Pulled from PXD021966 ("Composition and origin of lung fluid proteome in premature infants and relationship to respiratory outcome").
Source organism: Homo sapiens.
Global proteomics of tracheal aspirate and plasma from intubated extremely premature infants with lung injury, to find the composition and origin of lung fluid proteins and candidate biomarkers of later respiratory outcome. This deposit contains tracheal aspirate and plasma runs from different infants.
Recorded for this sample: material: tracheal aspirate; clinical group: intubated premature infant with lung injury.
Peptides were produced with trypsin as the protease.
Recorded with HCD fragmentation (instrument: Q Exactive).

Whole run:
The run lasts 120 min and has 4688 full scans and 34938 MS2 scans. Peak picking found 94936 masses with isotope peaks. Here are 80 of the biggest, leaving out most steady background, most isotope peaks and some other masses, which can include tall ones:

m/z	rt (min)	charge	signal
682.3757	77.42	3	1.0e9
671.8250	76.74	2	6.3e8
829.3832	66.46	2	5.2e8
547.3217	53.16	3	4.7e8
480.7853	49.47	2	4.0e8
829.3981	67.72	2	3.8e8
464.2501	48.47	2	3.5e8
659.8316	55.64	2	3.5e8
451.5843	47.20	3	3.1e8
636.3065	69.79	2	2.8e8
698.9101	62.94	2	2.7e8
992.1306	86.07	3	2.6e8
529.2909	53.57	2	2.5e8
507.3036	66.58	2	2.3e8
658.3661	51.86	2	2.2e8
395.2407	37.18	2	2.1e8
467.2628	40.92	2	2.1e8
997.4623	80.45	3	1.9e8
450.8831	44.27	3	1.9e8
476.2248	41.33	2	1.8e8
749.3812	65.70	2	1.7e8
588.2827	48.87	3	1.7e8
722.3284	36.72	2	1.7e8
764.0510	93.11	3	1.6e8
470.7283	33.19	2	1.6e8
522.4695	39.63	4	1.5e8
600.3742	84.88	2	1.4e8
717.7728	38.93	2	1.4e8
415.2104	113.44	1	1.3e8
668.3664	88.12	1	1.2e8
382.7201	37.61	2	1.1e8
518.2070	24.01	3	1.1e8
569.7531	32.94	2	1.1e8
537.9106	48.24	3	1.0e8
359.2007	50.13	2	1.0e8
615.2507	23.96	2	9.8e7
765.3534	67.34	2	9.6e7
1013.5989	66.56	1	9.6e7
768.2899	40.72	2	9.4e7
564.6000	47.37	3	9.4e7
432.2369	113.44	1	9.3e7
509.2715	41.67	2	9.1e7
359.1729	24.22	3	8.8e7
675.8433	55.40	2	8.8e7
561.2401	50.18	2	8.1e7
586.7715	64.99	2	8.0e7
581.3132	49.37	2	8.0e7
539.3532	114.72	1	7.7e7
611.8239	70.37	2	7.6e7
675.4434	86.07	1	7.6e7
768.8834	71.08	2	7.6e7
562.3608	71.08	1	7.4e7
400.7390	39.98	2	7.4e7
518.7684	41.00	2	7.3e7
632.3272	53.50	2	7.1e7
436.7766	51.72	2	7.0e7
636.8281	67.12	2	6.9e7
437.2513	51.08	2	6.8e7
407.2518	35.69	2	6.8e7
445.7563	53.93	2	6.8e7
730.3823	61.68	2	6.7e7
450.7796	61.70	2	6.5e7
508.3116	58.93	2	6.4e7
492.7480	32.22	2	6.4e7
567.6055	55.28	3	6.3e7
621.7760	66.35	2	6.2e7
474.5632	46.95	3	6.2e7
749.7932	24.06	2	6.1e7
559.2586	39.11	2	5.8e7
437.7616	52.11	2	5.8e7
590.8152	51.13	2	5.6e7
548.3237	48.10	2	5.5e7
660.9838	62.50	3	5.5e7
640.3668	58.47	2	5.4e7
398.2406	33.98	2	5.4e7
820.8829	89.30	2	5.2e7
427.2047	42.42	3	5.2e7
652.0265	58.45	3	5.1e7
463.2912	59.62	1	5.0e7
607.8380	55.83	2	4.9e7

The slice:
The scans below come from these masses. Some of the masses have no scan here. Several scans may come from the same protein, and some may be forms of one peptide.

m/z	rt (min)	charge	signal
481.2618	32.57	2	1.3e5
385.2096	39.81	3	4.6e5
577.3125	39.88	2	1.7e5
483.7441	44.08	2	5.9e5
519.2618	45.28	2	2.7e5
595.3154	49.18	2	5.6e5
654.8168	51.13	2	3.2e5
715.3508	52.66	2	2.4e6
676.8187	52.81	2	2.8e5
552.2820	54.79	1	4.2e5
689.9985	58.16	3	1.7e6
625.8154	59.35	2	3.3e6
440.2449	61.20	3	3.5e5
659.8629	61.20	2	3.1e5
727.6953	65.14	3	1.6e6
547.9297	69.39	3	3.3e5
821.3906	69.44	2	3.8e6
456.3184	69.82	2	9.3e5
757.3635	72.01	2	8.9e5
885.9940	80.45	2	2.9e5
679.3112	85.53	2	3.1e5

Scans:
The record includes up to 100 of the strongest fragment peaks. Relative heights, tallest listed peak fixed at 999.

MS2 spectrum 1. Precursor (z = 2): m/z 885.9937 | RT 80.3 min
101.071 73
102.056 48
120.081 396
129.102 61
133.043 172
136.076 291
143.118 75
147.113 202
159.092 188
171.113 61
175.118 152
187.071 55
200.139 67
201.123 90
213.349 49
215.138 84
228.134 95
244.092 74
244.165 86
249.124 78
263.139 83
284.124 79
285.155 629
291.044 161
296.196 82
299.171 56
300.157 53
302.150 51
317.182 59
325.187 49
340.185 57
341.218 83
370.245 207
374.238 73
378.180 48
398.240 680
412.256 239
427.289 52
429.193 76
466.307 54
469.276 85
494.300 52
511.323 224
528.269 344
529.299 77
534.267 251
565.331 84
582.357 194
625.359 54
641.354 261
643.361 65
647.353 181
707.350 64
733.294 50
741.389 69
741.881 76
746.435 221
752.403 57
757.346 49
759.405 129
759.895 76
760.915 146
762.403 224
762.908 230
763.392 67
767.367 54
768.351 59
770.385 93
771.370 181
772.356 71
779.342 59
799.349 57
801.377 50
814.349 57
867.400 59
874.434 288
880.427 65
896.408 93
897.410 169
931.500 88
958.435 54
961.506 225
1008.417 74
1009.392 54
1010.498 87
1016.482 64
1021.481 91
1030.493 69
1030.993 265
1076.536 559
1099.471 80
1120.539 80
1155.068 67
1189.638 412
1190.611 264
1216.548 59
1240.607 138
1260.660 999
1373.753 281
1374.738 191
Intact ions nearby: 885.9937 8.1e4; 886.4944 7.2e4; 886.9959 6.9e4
Peptide: AVNLIAIDSQVLC(+57.02)GAVK
Confidence in the match: very strong
Interpreted peaks: [(101.071, "immonium Q"), (129.102, "y1-H2O"), (133.043, "immonium C(cam)"), (143.118, "a2"), (147.113, "y1"), (171.113, "b2"), (228.134, "internal GAV"), (285.155, "b3"), (300.157, "internal AID"), (341.218, "internal NLI"), (370.245, "a4"), (374.238, "y4"), (398.240, "b4"), (412.256, "internal NLIA"), (494.300, "b5-NH3"), (511.323, "b5"), (534.267, "y5"), (565.331, "b6-NH3"), (582.357, "b6"), (647.353, "y6"), (746.435, "y7"), (961.506, "y9"), (1076.536, "y10"), (1189.638, "y11"), (1260.660, "y12"), (1373.753, "y13")]

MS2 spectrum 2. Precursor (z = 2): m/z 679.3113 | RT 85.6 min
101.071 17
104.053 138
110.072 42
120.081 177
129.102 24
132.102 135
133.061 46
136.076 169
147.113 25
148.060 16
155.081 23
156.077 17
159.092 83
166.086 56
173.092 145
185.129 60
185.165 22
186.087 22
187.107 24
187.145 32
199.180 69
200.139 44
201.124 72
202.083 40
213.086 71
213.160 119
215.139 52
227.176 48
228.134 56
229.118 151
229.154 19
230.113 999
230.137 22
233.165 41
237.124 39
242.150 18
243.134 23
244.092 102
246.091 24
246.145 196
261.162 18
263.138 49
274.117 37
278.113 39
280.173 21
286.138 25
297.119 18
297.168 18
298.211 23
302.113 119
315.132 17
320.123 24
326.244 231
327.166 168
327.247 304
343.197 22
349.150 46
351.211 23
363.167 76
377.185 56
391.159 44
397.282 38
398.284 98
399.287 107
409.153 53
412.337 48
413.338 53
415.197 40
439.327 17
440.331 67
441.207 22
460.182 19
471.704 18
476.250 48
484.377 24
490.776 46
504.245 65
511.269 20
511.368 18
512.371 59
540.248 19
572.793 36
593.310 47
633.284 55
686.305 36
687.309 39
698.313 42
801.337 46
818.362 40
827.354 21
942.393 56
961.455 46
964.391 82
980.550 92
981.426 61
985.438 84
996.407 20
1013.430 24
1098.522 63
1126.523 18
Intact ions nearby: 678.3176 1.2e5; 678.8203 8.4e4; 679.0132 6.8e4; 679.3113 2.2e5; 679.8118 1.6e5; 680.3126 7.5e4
Peptide: AGDFLEANYMNL
Confidence in the match: very strong
Interpreted peaks: [(101.071, "a2"), (104.053, "immonium M"), (120.081, "immonium F"), (132.102, "y1"), (136.076, "immonium Y"), (228.134, "y2-H2O"), (229.118, "y2-NH3"), (244.092, "b3"), (246.145, "y2"), (297.119, "internal EAN-H2O"), (315.132, "internal EAN"), (320.123, "internal GDF"), (349.150, "internal ANY"), (363.167, "a4"), (377.185, "y3"), (391.159, "b4"), (409.153, "internal NYM"), (476.250, "a5"), (504.245, "b5"), (540.248, "y4"), (633.284, "b6"), (686.305, "b7-H2O"), (801.337, "b8-NH3"), (818.362, "b8"), (964.391, "b9-NH3"), (981.426, "b9")]

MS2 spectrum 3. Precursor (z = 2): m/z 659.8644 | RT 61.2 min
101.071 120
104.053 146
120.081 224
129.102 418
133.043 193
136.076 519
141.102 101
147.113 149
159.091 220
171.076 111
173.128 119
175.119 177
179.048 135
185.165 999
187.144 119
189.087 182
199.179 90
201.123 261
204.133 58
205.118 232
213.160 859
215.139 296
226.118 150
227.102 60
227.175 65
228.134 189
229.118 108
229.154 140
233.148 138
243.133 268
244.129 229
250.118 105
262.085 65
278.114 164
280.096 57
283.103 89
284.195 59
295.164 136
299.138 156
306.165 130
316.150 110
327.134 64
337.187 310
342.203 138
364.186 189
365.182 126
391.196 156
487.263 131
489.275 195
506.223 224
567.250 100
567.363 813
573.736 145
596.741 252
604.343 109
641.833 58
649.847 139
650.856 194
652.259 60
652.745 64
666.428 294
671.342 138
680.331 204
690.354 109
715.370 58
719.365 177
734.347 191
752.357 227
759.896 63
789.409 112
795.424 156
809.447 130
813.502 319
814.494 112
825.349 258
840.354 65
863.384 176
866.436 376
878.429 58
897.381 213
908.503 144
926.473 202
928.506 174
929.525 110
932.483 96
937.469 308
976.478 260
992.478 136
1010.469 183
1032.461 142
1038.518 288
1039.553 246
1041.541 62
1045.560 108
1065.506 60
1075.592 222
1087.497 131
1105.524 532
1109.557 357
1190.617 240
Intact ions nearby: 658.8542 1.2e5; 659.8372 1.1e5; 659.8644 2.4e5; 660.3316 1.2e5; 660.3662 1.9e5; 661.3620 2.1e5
Peptide: KDFDFVPPVVR
Confidence in the match: very strong
Interpreted peaks: [(120.081, "immonium F"), (175.119, "y1"), (226.118, "b2-H2O"), (227.102, "b2-NH3"), (244.129, "b2"), (391.196, "b3"), (506.223, "b4"), (567.363, "y5"), (650.856, "parent-H2O 2+"), (666.428, "y6"), (734.347, "b6-H2O"), (752.357, "b6"), (813.502, "y7"), (1075.592, "y9"), (1190.617, "y10")]

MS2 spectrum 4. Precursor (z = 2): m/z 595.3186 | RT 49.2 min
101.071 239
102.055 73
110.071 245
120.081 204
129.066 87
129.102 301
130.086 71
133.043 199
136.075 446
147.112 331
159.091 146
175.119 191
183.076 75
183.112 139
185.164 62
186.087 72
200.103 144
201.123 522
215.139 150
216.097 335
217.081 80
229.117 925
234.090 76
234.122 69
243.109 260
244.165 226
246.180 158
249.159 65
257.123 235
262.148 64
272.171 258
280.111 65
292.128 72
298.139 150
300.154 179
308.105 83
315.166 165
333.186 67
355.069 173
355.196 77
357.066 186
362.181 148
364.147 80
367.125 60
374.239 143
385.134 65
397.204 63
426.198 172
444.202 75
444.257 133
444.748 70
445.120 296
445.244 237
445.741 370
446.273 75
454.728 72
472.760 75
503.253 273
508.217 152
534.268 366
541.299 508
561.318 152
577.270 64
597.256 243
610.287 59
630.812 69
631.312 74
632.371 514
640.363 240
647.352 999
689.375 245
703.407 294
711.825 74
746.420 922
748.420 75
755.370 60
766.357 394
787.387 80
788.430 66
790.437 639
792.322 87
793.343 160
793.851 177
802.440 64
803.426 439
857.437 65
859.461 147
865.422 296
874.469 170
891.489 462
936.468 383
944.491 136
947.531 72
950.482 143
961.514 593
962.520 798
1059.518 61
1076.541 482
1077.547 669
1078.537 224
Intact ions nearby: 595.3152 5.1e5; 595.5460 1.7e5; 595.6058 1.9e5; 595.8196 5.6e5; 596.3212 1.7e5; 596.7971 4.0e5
Against scan 1, the neutral mass is about 581.35 Da lighter. Shared peaks include that scan's y1, y4, y5, y6, y7, y9 and y10.
Peptide: IDSQVLC(+57.02)GAVK
Confidence in the match: very strong
Interpreted peaks: [(101.071, "immonium Q"), (129.102, "y1-H2O"), (130.086, "y1-NH3"), (133.043, "immonium C(cam)"), (147.112, "y1"), (201.123, "a2"), (229.117, "b2"), (246.180, "y2"), (298.139, "b3-H2O"), (315.166, "internal SQV"), (374.239, "y4"), (426.198, "b4-H2O"), (444.202, "b4"), (534.268, "y5"), (647.352, "y6"), (746.420, "y7"), (874.469, "y8"), (944.491, "y9-NH3"), (961.514, "y9"), (1059.518, "y10-NH3"), (1076.541, "y10")]

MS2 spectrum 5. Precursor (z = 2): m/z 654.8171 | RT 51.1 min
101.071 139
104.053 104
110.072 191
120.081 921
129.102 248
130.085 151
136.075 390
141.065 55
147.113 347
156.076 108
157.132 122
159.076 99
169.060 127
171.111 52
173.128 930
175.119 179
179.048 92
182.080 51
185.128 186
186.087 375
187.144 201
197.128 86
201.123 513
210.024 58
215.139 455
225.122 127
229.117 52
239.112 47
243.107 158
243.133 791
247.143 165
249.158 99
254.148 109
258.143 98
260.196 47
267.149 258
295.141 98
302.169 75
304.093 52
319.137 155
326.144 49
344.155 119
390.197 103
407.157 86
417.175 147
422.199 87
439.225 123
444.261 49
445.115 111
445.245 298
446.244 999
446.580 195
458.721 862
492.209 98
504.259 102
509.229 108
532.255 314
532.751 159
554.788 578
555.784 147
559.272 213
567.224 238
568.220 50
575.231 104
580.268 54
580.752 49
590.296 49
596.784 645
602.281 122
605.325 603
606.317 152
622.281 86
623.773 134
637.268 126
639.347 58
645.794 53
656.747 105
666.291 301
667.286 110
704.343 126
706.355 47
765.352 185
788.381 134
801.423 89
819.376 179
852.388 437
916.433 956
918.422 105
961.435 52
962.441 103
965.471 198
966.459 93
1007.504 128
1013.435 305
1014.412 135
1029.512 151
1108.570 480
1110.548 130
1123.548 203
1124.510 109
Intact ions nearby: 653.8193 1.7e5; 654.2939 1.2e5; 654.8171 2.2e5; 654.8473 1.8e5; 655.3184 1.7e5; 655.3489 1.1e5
Peptide: GQGTLSVVTM(+15.99)YH
Confidence in the match: very strong
Interpreted peaks: [(101.071, "immonium Q"), (104.053, "immonium M"), (110.072, "immonium H"), (136.075, "immonium Y"), (156.076, "y1"), (169.060, "b2-NH3"), (186.087, "b2"), (243.107, "b3"), (319.137, "y2"), (326.144, "b4-H2O"), (344.155, "b4"), (439.225, "b5-H2O"), (567.224, "y4"), (666.291, "y5"), (765.352, "y6"), (852.388, "y7"), (965.471, "y8"), (1123.548, "y10")]

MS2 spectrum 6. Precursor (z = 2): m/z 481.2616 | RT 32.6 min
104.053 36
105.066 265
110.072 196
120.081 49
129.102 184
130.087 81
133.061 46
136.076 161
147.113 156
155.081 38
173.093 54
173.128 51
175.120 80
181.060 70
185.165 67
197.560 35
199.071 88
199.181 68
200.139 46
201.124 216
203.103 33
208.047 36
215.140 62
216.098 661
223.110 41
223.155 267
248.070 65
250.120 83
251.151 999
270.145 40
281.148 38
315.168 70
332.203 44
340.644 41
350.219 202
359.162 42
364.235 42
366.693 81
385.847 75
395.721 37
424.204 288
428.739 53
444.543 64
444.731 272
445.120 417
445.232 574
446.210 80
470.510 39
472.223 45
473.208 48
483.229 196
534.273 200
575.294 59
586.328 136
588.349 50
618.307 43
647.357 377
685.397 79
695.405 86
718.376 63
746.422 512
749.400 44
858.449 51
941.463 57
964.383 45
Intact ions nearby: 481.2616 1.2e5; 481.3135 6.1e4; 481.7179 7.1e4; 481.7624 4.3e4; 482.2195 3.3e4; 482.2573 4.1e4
Relative to scan 4, this peptide measures about 228.11 Da lighter. Recurring here: scan 4's y1, y5, y6 and y7.
Peptide: SQVLC(+57.02)GAVK
Confidence in the match: very strong
Interpreted peaks: [(129.102, "y1-H2O"), (130.087, "y1-NH3"), (147.113, "y1"), (199.071, "b2-NH3"), (216.098, "b2"), (315.168, "b3"), (534.273, "y5"), (647.357, "y6"), (746.422, "y7")]

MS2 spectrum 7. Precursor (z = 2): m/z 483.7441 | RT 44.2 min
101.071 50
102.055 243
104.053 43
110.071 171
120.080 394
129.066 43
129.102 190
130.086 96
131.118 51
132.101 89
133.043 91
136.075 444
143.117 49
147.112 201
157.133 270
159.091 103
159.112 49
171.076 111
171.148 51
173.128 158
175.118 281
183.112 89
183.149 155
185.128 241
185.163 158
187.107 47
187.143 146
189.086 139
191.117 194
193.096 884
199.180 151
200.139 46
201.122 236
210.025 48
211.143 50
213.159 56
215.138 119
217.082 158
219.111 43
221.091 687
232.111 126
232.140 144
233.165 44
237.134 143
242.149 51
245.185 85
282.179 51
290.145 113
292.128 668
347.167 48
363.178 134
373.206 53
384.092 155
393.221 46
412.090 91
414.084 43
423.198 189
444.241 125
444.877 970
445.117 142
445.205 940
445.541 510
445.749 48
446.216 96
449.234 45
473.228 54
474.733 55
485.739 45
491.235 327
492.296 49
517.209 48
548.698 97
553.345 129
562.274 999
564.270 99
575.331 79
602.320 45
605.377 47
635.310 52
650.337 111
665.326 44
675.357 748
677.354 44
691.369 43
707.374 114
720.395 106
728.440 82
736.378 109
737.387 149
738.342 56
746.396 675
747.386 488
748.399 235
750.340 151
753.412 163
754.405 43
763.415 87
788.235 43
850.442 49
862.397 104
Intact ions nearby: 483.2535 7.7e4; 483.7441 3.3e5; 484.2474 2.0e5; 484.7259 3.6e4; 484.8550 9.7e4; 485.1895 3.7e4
Peptide: GYALAQMGR
Confidence in the match: very strong
Interpreted peaks: [(101.071, "immonium Q"), (104.053, "immonium M"), (136.075, "immonium Y"), (175.118, "y1"), (193.096, "a2"), (221.091, "b2"), (232.140, "y2"), (292.128, "b3"), (363.178, "y3"), (473.228, "y4-H2O"), (474.733, "parent-H2O 2+"), (491.235, "y4"), (562.274, "y5"), (675.357, "y6"), (746.396, "y7")]

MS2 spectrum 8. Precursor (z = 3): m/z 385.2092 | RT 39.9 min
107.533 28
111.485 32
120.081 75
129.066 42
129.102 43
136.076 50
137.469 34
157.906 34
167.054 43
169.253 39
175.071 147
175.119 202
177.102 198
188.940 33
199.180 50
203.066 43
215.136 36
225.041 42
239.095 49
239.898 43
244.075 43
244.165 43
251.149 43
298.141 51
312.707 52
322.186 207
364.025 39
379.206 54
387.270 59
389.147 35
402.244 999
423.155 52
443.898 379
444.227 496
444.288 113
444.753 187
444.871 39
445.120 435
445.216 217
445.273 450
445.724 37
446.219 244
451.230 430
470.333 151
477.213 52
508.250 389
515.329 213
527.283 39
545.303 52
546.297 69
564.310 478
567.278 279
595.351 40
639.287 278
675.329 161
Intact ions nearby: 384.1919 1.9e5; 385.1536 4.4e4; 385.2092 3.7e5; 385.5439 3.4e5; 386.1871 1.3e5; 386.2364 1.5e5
Peptide: IHQEMIGGLR
Confidence in the match: very strong
Interpreted peaks: [(175.119, "y1"), (251.149, "b2"), (379.206, "b3"), (389.147, "internal QEM"), (402.244, "y4"), (508.250, "b4"), (515.329, "y5"), (639.287, "b5")]

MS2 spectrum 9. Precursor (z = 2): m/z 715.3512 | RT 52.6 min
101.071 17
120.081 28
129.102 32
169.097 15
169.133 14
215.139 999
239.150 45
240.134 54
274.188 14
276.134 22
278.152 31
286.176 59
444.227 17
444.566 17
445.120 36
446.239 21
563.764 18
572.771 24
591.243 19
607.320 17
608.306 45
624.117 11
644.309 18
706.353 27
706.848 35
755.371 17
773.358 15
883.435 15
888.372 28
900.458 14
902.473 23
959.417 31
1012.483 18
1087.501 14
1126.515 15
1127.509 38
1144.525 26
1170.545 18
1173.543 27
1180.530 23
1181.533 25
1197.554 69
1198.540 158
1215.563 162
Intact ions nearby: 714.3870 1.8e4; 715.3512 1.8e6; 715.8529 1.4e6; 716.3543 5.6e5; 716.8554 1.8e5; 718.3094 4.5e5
Peptide: QKPDGVFQEDAPV
Confidence in the match: strong
Interpreted peaks: [(101.071, "a1"), (120.081, "immonium F"), (169.097, "internal AP"), (215.139, "y2"), (239.150, "b2-H2O"), (240.134, "b2-NH3"), (276.134, "internal FQ"), (286.176, "y3"), (563.764, "b10-H2O 2+"), (572.771, "b10 2+"), (607.320, "b6-H2O"), (608.306, "b6-NH3"), (644.309, "internal PDGVFQ"), (706.353, "parent-H2O 2+"), (755.371, "b7-NH3"), (883.435, "b8-NH3"), (900.458, "b8"), (1012.483, "b9-NH3"), (1126.515, "b10-H2O"), (1127.509, "b10-NH3"), (1144.525, "b10"), (1173.543, "y11"), (1197.554, "b11-H2O"), (1198.540, "b11-NH3"), (1215.563, "b11")]

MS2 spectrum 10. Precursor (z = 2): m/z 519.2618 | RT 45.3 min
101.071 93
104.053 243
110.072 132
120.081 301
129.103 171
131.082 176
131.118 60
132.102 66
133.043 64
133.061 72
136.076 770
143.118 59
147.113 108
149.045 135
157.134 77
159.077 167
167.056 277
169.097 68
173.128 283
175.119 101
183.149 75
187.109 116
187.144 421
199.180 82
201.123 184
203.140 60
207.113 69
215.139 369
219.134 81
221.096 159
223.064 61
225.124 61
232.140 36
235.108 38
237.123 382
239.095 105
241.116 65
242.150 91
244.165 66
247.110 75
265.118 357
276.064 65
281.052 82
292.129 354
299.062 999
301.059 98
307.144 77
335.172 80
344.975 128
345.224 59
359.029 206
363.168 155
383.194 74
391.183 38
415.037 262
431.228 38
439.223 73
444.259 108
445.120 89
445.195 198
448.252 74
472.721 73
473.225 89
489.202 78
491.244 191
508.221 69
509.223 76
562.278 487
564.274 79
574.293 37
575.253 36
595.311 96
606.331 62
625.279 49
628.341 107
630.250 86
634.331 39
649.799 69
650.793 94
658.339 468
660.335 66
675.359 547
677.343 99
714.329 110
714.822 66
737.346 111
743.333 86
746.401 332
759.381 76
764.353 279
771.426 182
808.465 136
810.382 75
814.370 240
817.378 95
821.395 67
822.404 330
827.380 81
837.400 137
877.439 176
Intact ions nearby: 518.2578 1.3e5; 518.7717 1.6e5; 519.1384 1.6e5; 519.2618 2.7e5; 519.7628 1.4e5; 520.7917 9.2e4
Relative to scan 7, this peptide measures about 71.04 Da heavier. The peaks in common include that scan's y1, y2, y4, y5 and y7. Moved by the same mass: that scan's b2 to 292.129 (b3 here), b3 to 363.168 (b4 here).
Peptide: AGYALAQMGR
Confidence in the match: very strong
Interpreted peaks: [(101.071, "a2"), (104.053, "immonium M"), (136.076, "immonium Y"), (175.119, "y1"), (232.140, "y2"), (292.129, "b3"), (335.172, "a4"), (363.168, "b4"), (491.244, "y4"), (562.278, "y5"), (658.339, "y6-NH3"), (746.401, "y7")]

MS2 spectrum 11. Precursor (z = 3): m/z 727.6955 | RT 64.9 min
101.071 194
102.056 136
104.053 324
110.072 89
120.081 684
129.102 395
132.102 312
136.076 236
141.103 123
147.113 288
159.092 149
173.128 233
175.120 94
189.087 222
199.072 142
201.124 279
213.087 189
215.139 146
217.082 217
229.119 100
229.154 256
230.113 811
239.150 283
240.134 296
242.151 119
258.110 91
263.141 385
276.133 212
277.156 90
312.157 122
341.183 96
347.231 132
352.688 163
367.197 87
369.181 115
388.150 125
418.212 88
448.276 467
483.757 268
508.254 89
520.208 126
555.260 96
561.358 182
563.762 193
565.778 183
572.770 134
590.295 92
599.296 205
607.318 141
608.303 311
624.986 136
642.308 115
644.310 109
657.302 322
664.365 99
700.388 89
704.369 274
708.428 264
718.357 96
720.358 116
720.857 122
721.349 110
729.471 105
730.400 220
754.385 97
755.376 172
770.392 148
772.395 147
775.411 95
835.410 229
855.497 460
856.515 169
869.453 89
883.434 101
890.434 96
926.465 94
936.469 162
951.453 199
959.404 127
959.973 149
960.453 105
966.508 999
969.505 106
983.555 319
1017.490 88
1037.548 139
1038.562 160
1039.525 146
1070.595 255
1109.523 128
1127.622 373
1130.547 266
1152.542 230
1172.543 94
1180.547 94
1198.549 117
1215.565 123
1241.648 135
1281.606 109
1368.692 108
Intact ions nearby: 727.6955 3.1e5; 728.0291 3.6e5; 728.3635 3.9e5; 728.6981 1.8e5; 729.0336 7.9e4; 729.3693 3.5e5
Compared with scan 9, the neutral mass is about 751.38 Da heavier. Recurring here: that scan's b10 2+ and b11. Shifted by that mass: scan 9's y2 to 966.508 (y8 here), y3 to 1037.548 (y9 here).
Peptide: QKPDGVFQEDAPVIHQEMI
Confidence in the match: very strong
Interpreted peaks: [(101.071, "a1"), (102.056, "immonium E"), (104.053, "immonium M"), (110.072, "immonium H"), (120.081, "b2-H2O 2+"), (132.102, "y1"), (239.150, "b2-H2O"), (240.134, "b2-NH3"), (263.141, "y2"), (341.183, "internal KPD"), (483.757, "y8 2+"), (508.254, "b5-H2O"), (563.762, "b10-H2O 2+"), (572.770, "b10 2+"), (607.318, "b6-H2O"), (608.303, "b6-NH3"), (642.308, "y17 3+"), (657.302, "y5"), (704.369, "internal PVIHQE"), (754.385, "b7-H2O"), (755.376, "b7-NH3"), (770.392, "y6"), (772.395, "b7"), (869.453, "y7"), (883.434, "b8-NH3"), (951.453, "b17-NH3 2+"), (959.973, "b17 2+"), (966.508, "y8"), (1037.548, "y9"), (1198.549, "b11-NH3"), (1215.565, "b11"), (1281.606, "y11")]

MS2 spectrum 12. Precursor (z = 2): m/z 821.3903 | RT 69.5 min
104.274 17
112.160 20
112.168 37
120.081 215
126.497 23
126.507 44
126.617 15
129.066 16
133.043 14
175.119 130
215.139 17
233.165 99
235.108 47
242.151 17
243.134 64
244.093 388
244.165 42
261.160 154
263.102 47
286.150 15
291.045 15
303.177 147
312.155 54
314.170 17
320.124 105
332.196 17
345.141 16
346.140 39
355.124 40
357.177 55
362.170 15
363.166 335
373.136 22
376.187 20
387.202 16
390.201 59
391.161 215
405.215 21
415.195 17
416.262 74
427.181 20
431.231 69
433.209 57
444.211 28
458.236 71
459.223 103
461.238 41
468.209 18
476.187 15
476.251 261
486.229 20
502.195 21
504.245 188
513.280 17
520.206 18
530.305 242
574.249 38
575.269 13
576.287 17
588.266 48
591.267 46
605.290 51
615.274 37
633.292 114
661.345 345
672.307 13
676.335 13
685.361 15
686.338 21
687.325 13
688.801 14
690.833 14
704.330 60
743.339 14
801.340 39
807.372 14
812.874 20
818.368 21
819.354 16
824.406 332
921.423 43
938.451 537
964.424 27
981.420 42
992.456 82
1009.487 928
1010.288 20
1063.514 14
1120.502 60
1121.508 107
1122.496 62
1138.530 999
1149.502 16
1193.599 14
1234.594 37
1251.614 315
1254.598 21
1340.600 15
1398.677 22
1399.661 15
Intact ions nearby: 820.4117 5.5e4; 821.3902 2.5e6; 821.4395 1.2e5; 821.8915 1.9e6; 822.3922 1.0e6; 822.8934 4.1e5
Compared with scan 2, this peptide measures about 284.16 Da heavier. Shared peaks include that scan's b3, b4, b5, b6 and b8. Moved by the same mass: that scan's y1 to 416.262 (y3 here), y2 to 530.305 (y4 here), y3 to 661.345 (y5 here), y4 to 824.406 (y6 here).
Peptide: AGDFLEANYMNLQR
Confidence in the match: very strong
Interpreted peaks: [(120.081, "immonium F"), (129.066, "b2"), (175.119, "y1"), (215.139, "internal LE-CO"), (233.165, "internal FL-CO"), (235.108, "internal DF-CO"), (242.151, "internal LQ"), (243.134, "internal LE"), (244.093, "b3"), (261.160, "internal FL"), (263.102, "internal DF"), (286.150, "y2-NH3"), (303.177, "y2"), (314.170, "internal LEA"), (320.124, "internal GDF"), (363.166, "a4"), (376.187, "internal DFL"), (390.201, "internal FLE"), (391.161, "b4"), (416.262, "y3"), (433.209, "internal GDFL"), (461.238, "internal FLEA"), (476.251, "a5"), (504.245, "b5"), (513.280, "y4-NH3"), (530.305, "y4"), (605.290, "a6"), (615.274, "b6-H2O"), (633.292, "b6"), (661.345, "y5"), (676.335, "a7"), (690.833, "y11-H2O 2+"), (704.330, "b7"), (801.340, "b8-NH3"), (812.874, "parent-NH3 2+"), (818.368, "b8"), (824.406, "y6"), (921.423, "y7-NH3"), (938.451, "y7"), (992.456, "y8-NH3"), (1009.487, "y8"), (1121.508, "y9-NH3"), (1138.530, "y9"), (1234.594, "y10-NH3"), (1251.614, "y10"), (1398.677, "y11")]

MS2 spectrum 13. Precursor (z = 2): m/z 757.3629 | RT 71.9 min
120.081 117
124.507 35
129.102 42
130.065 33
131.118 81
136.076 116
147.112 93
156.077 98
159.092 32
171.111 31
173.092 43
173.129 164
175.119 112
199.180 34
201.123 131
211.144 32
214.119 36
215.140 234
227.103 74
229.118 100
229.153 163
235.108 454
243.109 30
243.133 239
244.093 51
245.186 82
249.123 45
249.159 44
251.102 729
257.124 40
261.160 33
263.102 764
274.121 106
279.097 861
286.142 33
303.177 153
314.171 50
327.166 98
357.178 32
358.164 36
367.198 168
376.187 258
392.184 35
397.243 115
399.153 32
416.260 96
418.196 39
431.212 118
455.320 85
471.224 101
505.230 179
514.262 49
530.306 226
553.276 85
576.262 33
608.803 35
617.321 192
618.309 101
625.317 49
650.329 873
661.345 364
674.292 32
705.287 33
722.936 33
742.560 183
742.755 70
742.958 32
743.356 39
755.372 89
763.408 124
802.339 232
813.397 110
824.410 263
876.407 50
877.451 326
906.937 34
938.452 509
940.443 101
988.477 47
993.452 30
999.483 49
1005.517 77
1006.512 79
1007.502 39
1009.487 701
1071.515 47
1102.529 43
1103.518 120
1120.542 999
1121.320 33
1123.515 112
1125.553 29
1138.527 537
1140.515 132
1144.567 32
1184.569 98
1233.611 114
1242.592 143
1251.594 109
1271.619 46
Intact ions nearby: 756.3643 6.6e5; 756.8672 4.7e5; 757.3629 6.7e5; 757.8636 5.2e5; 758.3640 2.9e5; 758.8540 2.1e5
Relative to scan 12, the neutral mass is about 128.05 Da lighter. Shared peaks include scan 12's y2, y3, y4, y5, y6, y7, y8 and y9. Shifted by that mass: that scan's b4 to 263.102 (b2 here), b5 to 376.187 (b3 here), b6 to 505.230 (b4 here), b7 to 576.262 (b5 here).
Peptide: DFLEANYMNLQR
Confidence in the match: very strong
Interpreted peaks: [(120.081, "immonium F"), (136.076, "immonium Y"), (175.119, "y1"), (215.140, "internal LE-CO"), (235.108, "a2"), (243.133, "internal LE"), (261.160, "internal FL"), (263.102, "b2"), (303.177, "y2"), (314.171, "internal LEA"), (376.187, "b3"), (416.260, "y3"), (505.230, "b4"), (530.306, "y4"), (576.262, "b5"), (661.345, "y5"), (824.410, "y6"), (938.452, "y7"), (1009.487, "y8"), (1138.527, "y9"), (1233.611, "y10-H2O")]

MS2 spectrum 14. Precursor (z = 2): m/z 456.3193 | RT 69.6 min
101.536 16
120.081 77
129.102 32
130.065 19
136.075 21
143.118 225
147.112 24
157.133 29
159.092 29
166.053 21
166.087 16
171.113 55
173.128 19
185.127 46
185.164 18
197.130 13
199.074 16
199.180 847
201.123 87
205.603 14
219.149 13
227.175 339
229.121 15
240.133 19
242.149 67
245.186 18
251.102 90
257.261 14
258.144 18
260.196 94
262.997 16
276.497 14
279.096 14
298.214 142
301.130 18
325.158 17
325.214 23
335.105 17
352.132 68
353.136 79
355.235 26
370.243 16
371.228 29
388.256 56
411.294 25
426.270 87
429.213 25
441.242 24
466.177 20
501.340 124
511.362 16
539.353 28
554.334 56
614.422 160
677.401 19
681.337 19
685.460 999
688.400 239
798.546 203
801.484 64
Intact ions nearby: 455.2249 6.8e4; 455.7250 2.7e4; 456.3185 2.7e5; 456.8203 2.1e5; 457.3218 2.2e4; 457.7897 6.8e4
Peptide: LLALLQLK
Confidence in the match: very strong
Interpreted peaks: [(129.102, "y1-H2O"), (147.112, "y1"), (157.133, "internal LA-CO"), (185.127, "internal LA"), (199.180, "a2"), (227.175, "b2"), (242.149, "internal LQ"), (260.196, "y2"), (298.214, "b3"), (355.235, "internal LLQ"), (370.243, "y3-H2O"), (371.228, "y3-NH3"), (388.256, "y3"), (411.294, "b4"), (426.270, "internal ALLQ"), (501.340, "y4"), (614.422, "y5"), (685.460, "y6"), (798.546, "y7")]

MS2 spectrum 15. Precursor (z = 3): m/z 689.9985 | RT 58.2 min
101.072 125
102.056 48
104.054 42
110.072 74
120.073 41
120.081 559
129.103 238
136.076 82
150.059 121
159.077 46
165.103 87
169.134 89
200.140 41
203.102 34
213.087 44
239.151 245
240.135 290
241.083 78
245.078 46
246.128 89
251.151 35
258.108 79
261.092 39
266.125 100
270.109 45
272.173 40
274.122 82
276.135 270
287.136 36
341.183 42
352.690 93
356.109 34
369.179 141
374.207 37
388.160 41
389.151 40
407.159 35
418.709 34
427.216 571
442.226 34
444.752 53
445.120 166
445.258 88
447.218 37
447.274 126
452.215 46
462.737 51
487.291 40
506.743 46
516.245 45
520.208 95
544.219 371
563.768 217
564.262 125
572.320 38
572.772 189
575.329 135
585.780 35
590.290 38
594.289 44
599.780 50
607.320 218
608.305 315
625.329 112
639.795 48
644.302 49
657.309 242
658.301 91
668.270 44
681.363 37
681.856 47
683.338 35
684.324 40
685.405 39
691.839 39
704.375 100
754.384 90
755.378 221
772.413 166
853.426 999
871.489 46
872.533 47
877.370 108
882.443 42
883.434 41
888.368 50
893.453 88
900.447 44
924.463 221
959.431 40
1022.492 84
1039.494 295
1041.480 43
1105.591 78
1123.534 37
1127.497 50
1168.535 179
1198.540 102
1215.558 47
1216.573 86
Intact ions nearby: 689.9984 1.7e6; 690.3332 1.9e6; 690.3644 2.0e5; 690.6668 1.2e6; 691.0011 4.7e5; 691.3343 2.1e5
Relative to scan 11, the neutral mass is about 113.09 Da lighter. The peaks in common include that scan's b7, b10 2+ and b11. Shifted by that mass, divided by the ion's charge: that scan's y5 to 544.219 (y4 here), y6 to 657.309 (y5 here), y8 to 853.426 (y7 here), y8 2+ to 427.216 (y7 2+ here), y9 to 924.463 (y8 here).
Peptide: QKPDGVFQEDAPVIHQEM
Confidence in the match: very strong
Interpreted peaks: [(101.072, "a1"), (102.056, "immonium E"), (104.054, "immonium M"), (110.072, "immonium H"), (120.081, "immonium F"), (150.059, "y1"), (213.087, "internal PD"), (239.151, "b2-H2O"), (240.135, "b2-NH3"), (245.078, "internal ED"), (251.151, "internal IH"), (258.108, "internal QE"), (261.092, "y2-H2O"), (266.125, "internal HQ"), (270.109, "internal PDG"), (276.135, "internal FQ"), (341.183, "internal KPD"), (369.179, "internal PDGV"), (389.151, "y3-H2O"), (407.159, "y3"), (418.709, "y7-NH3 2+"), (427.216, "y7 2+"), (442.226, "b8-NH3 2+"), (447.274, "internal PVIH"), (452.215, "b4-NH3"), (462.737, "y8 2+"), (506.743, "b9-NH3 2+"), (516.245, "internal PDGVF"), (520.208, "internal FQED"), (544.219, "y4"), (563.768, "b10-H2O 2+"), (564.262, "b10-NH3 2+"), (572.772, "b10 2+"), (575.329, "internal PVIHQ"), (599.780, "b11-NH3 2+"), (607.320, "b6-H2O"), (608.305, "b6-NH3"), (625.329, "b6"), (639.795, "y11-H2O 2+"), (644.302, "internal PDGVFQ"), (657.309, "y5"), (684.324, "parent-NH3 3+"), (704.375, "internal PVIHQE"), (754.384, "b7-H2O"), (755.378, "b7-NH3"), (772.413, "b7"), (853.426, "y7"), (882.443, "b8-H2O"), (883.434, "b8-NH3"), (900.447, "b8"), (924.463, "y8"), (1039.494, "y9"), (1127.497, "b10-NH3"), (1168.535, "y10"), (1198.540, "b11-NH3"), (1215.558, "b11")]

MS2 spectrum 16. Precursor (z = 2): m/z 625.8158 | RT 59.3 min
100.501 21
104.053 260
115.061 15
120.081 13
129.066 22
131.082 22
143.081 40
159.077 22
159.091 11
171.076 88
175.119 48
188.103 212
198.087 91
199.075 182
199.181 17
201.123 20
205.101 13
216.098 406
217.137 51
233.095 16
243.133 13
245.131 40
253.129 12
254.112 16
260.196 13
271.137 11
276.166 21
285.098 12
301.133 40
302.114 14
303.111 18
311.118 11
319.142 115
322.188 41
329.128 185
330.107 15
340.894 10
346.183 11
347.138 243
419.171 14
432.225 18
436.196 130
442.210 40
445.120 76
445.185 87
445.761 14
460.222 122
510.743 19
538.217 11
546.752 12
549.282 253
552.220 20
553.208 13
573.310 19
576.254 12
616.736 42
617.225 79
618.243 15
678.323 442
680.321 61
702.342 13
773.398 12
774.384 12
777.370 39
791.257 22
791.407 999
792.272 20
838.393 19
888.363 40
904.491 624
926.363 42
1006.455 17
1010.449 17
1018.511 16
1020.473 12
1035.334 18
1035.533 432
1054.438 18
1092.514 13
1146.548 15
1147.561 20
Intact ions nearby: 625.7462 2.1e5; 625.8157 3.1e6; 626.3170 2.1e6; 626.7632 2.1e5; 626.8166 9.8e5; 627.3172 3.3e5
Peptide: NTMILEIC(+57.02)TR
Confidence in the match: very strong
Interpreted peaks: [(104.053, "immonium M"), (175.119, "y1"), (188.103, "a2"), (198.087, "b2-H2O"), (205.101, "internal TM-CO"), (216.098, "b2"), (217.137, "internal MI-CO"), (233.095, "internal TM"), (243.133, "internal LE"), (245.131, "internal MI"), (276.166, "y2"), (319.142, "a3"), (329.128, "b3-H2O"), (347.138, "b3"), (419.171, "y3-NH3"), (432.225, "a4"), (436.196, "y3"), (442.210, "b4-H2O"), (460.222, "b4"), (549.282, "y4"), (573.310, "b5"), (678.323, "y5"), (702.342, "b6"), (773.398, "y6-H2O"), (774.384, "y6-NH3"), (791.407, "y6"), (904.491, "y7"), (1018.511, "y8-NH3"), (1035.533, "y8")]

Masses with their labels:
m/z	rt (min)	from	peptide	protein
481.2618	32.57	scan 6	SQVLC(+57.02)GAVK	C3
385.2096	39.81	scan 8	IHQEMIGGLR	C3
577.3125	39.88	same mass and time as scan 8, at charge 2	IHQEMIGGLR	C3
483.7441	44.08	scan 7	GYALAQMGR	C3
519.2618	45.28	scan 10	AGYALAQMGR	C3
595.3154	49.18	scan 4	IDSQVLC(+57.02)GAVK	C3
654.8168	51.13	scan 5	GQGTLSVVTM(+15.99)YH	C3
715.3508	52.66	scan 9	QKPDGVFQEDAPV	C3
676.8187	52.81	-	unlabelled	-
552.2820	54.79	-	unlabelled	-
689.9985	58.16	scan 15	QKPDGVFQEDAPVIHQEM	C3
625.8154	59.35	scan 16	NTMILEIC(+57.02)TR	C3
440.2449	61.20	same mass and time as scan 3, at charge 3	KDFDFVPPVVR	C3
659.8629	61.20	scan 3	KDFDFVPPVVR	C3
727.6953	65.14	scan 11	QKPDGVFQEDAPVIHQEMI	C3
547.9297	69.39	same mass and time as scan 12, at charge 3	AGDFLEANYMNLQR	C3
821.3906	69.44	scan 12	AGDFLEANYMNLQR	C3
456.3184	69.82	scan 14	LLALLQLK	C3
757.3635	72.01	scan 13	DFLEANYMNLQR	C3
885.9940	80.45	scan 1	AVNLIAIDSQVLC(+57.02)GAVK	C3
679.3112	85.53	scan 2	AGDFLEANYMNL	C3

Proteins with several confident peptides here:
- Scans 1, 2, 3, 4, 5, 6, 7, 8, 9, 10, 11, 12, 13, 14, 15 and 16: 16 peptides of Complement C3 (C3, P01024). These scans cover residues 1089-1105, 1112-1134, 1172-1185, 1192-1201, 1237-1254, 1338-1349 and 1382-1391 of its 1663 residues.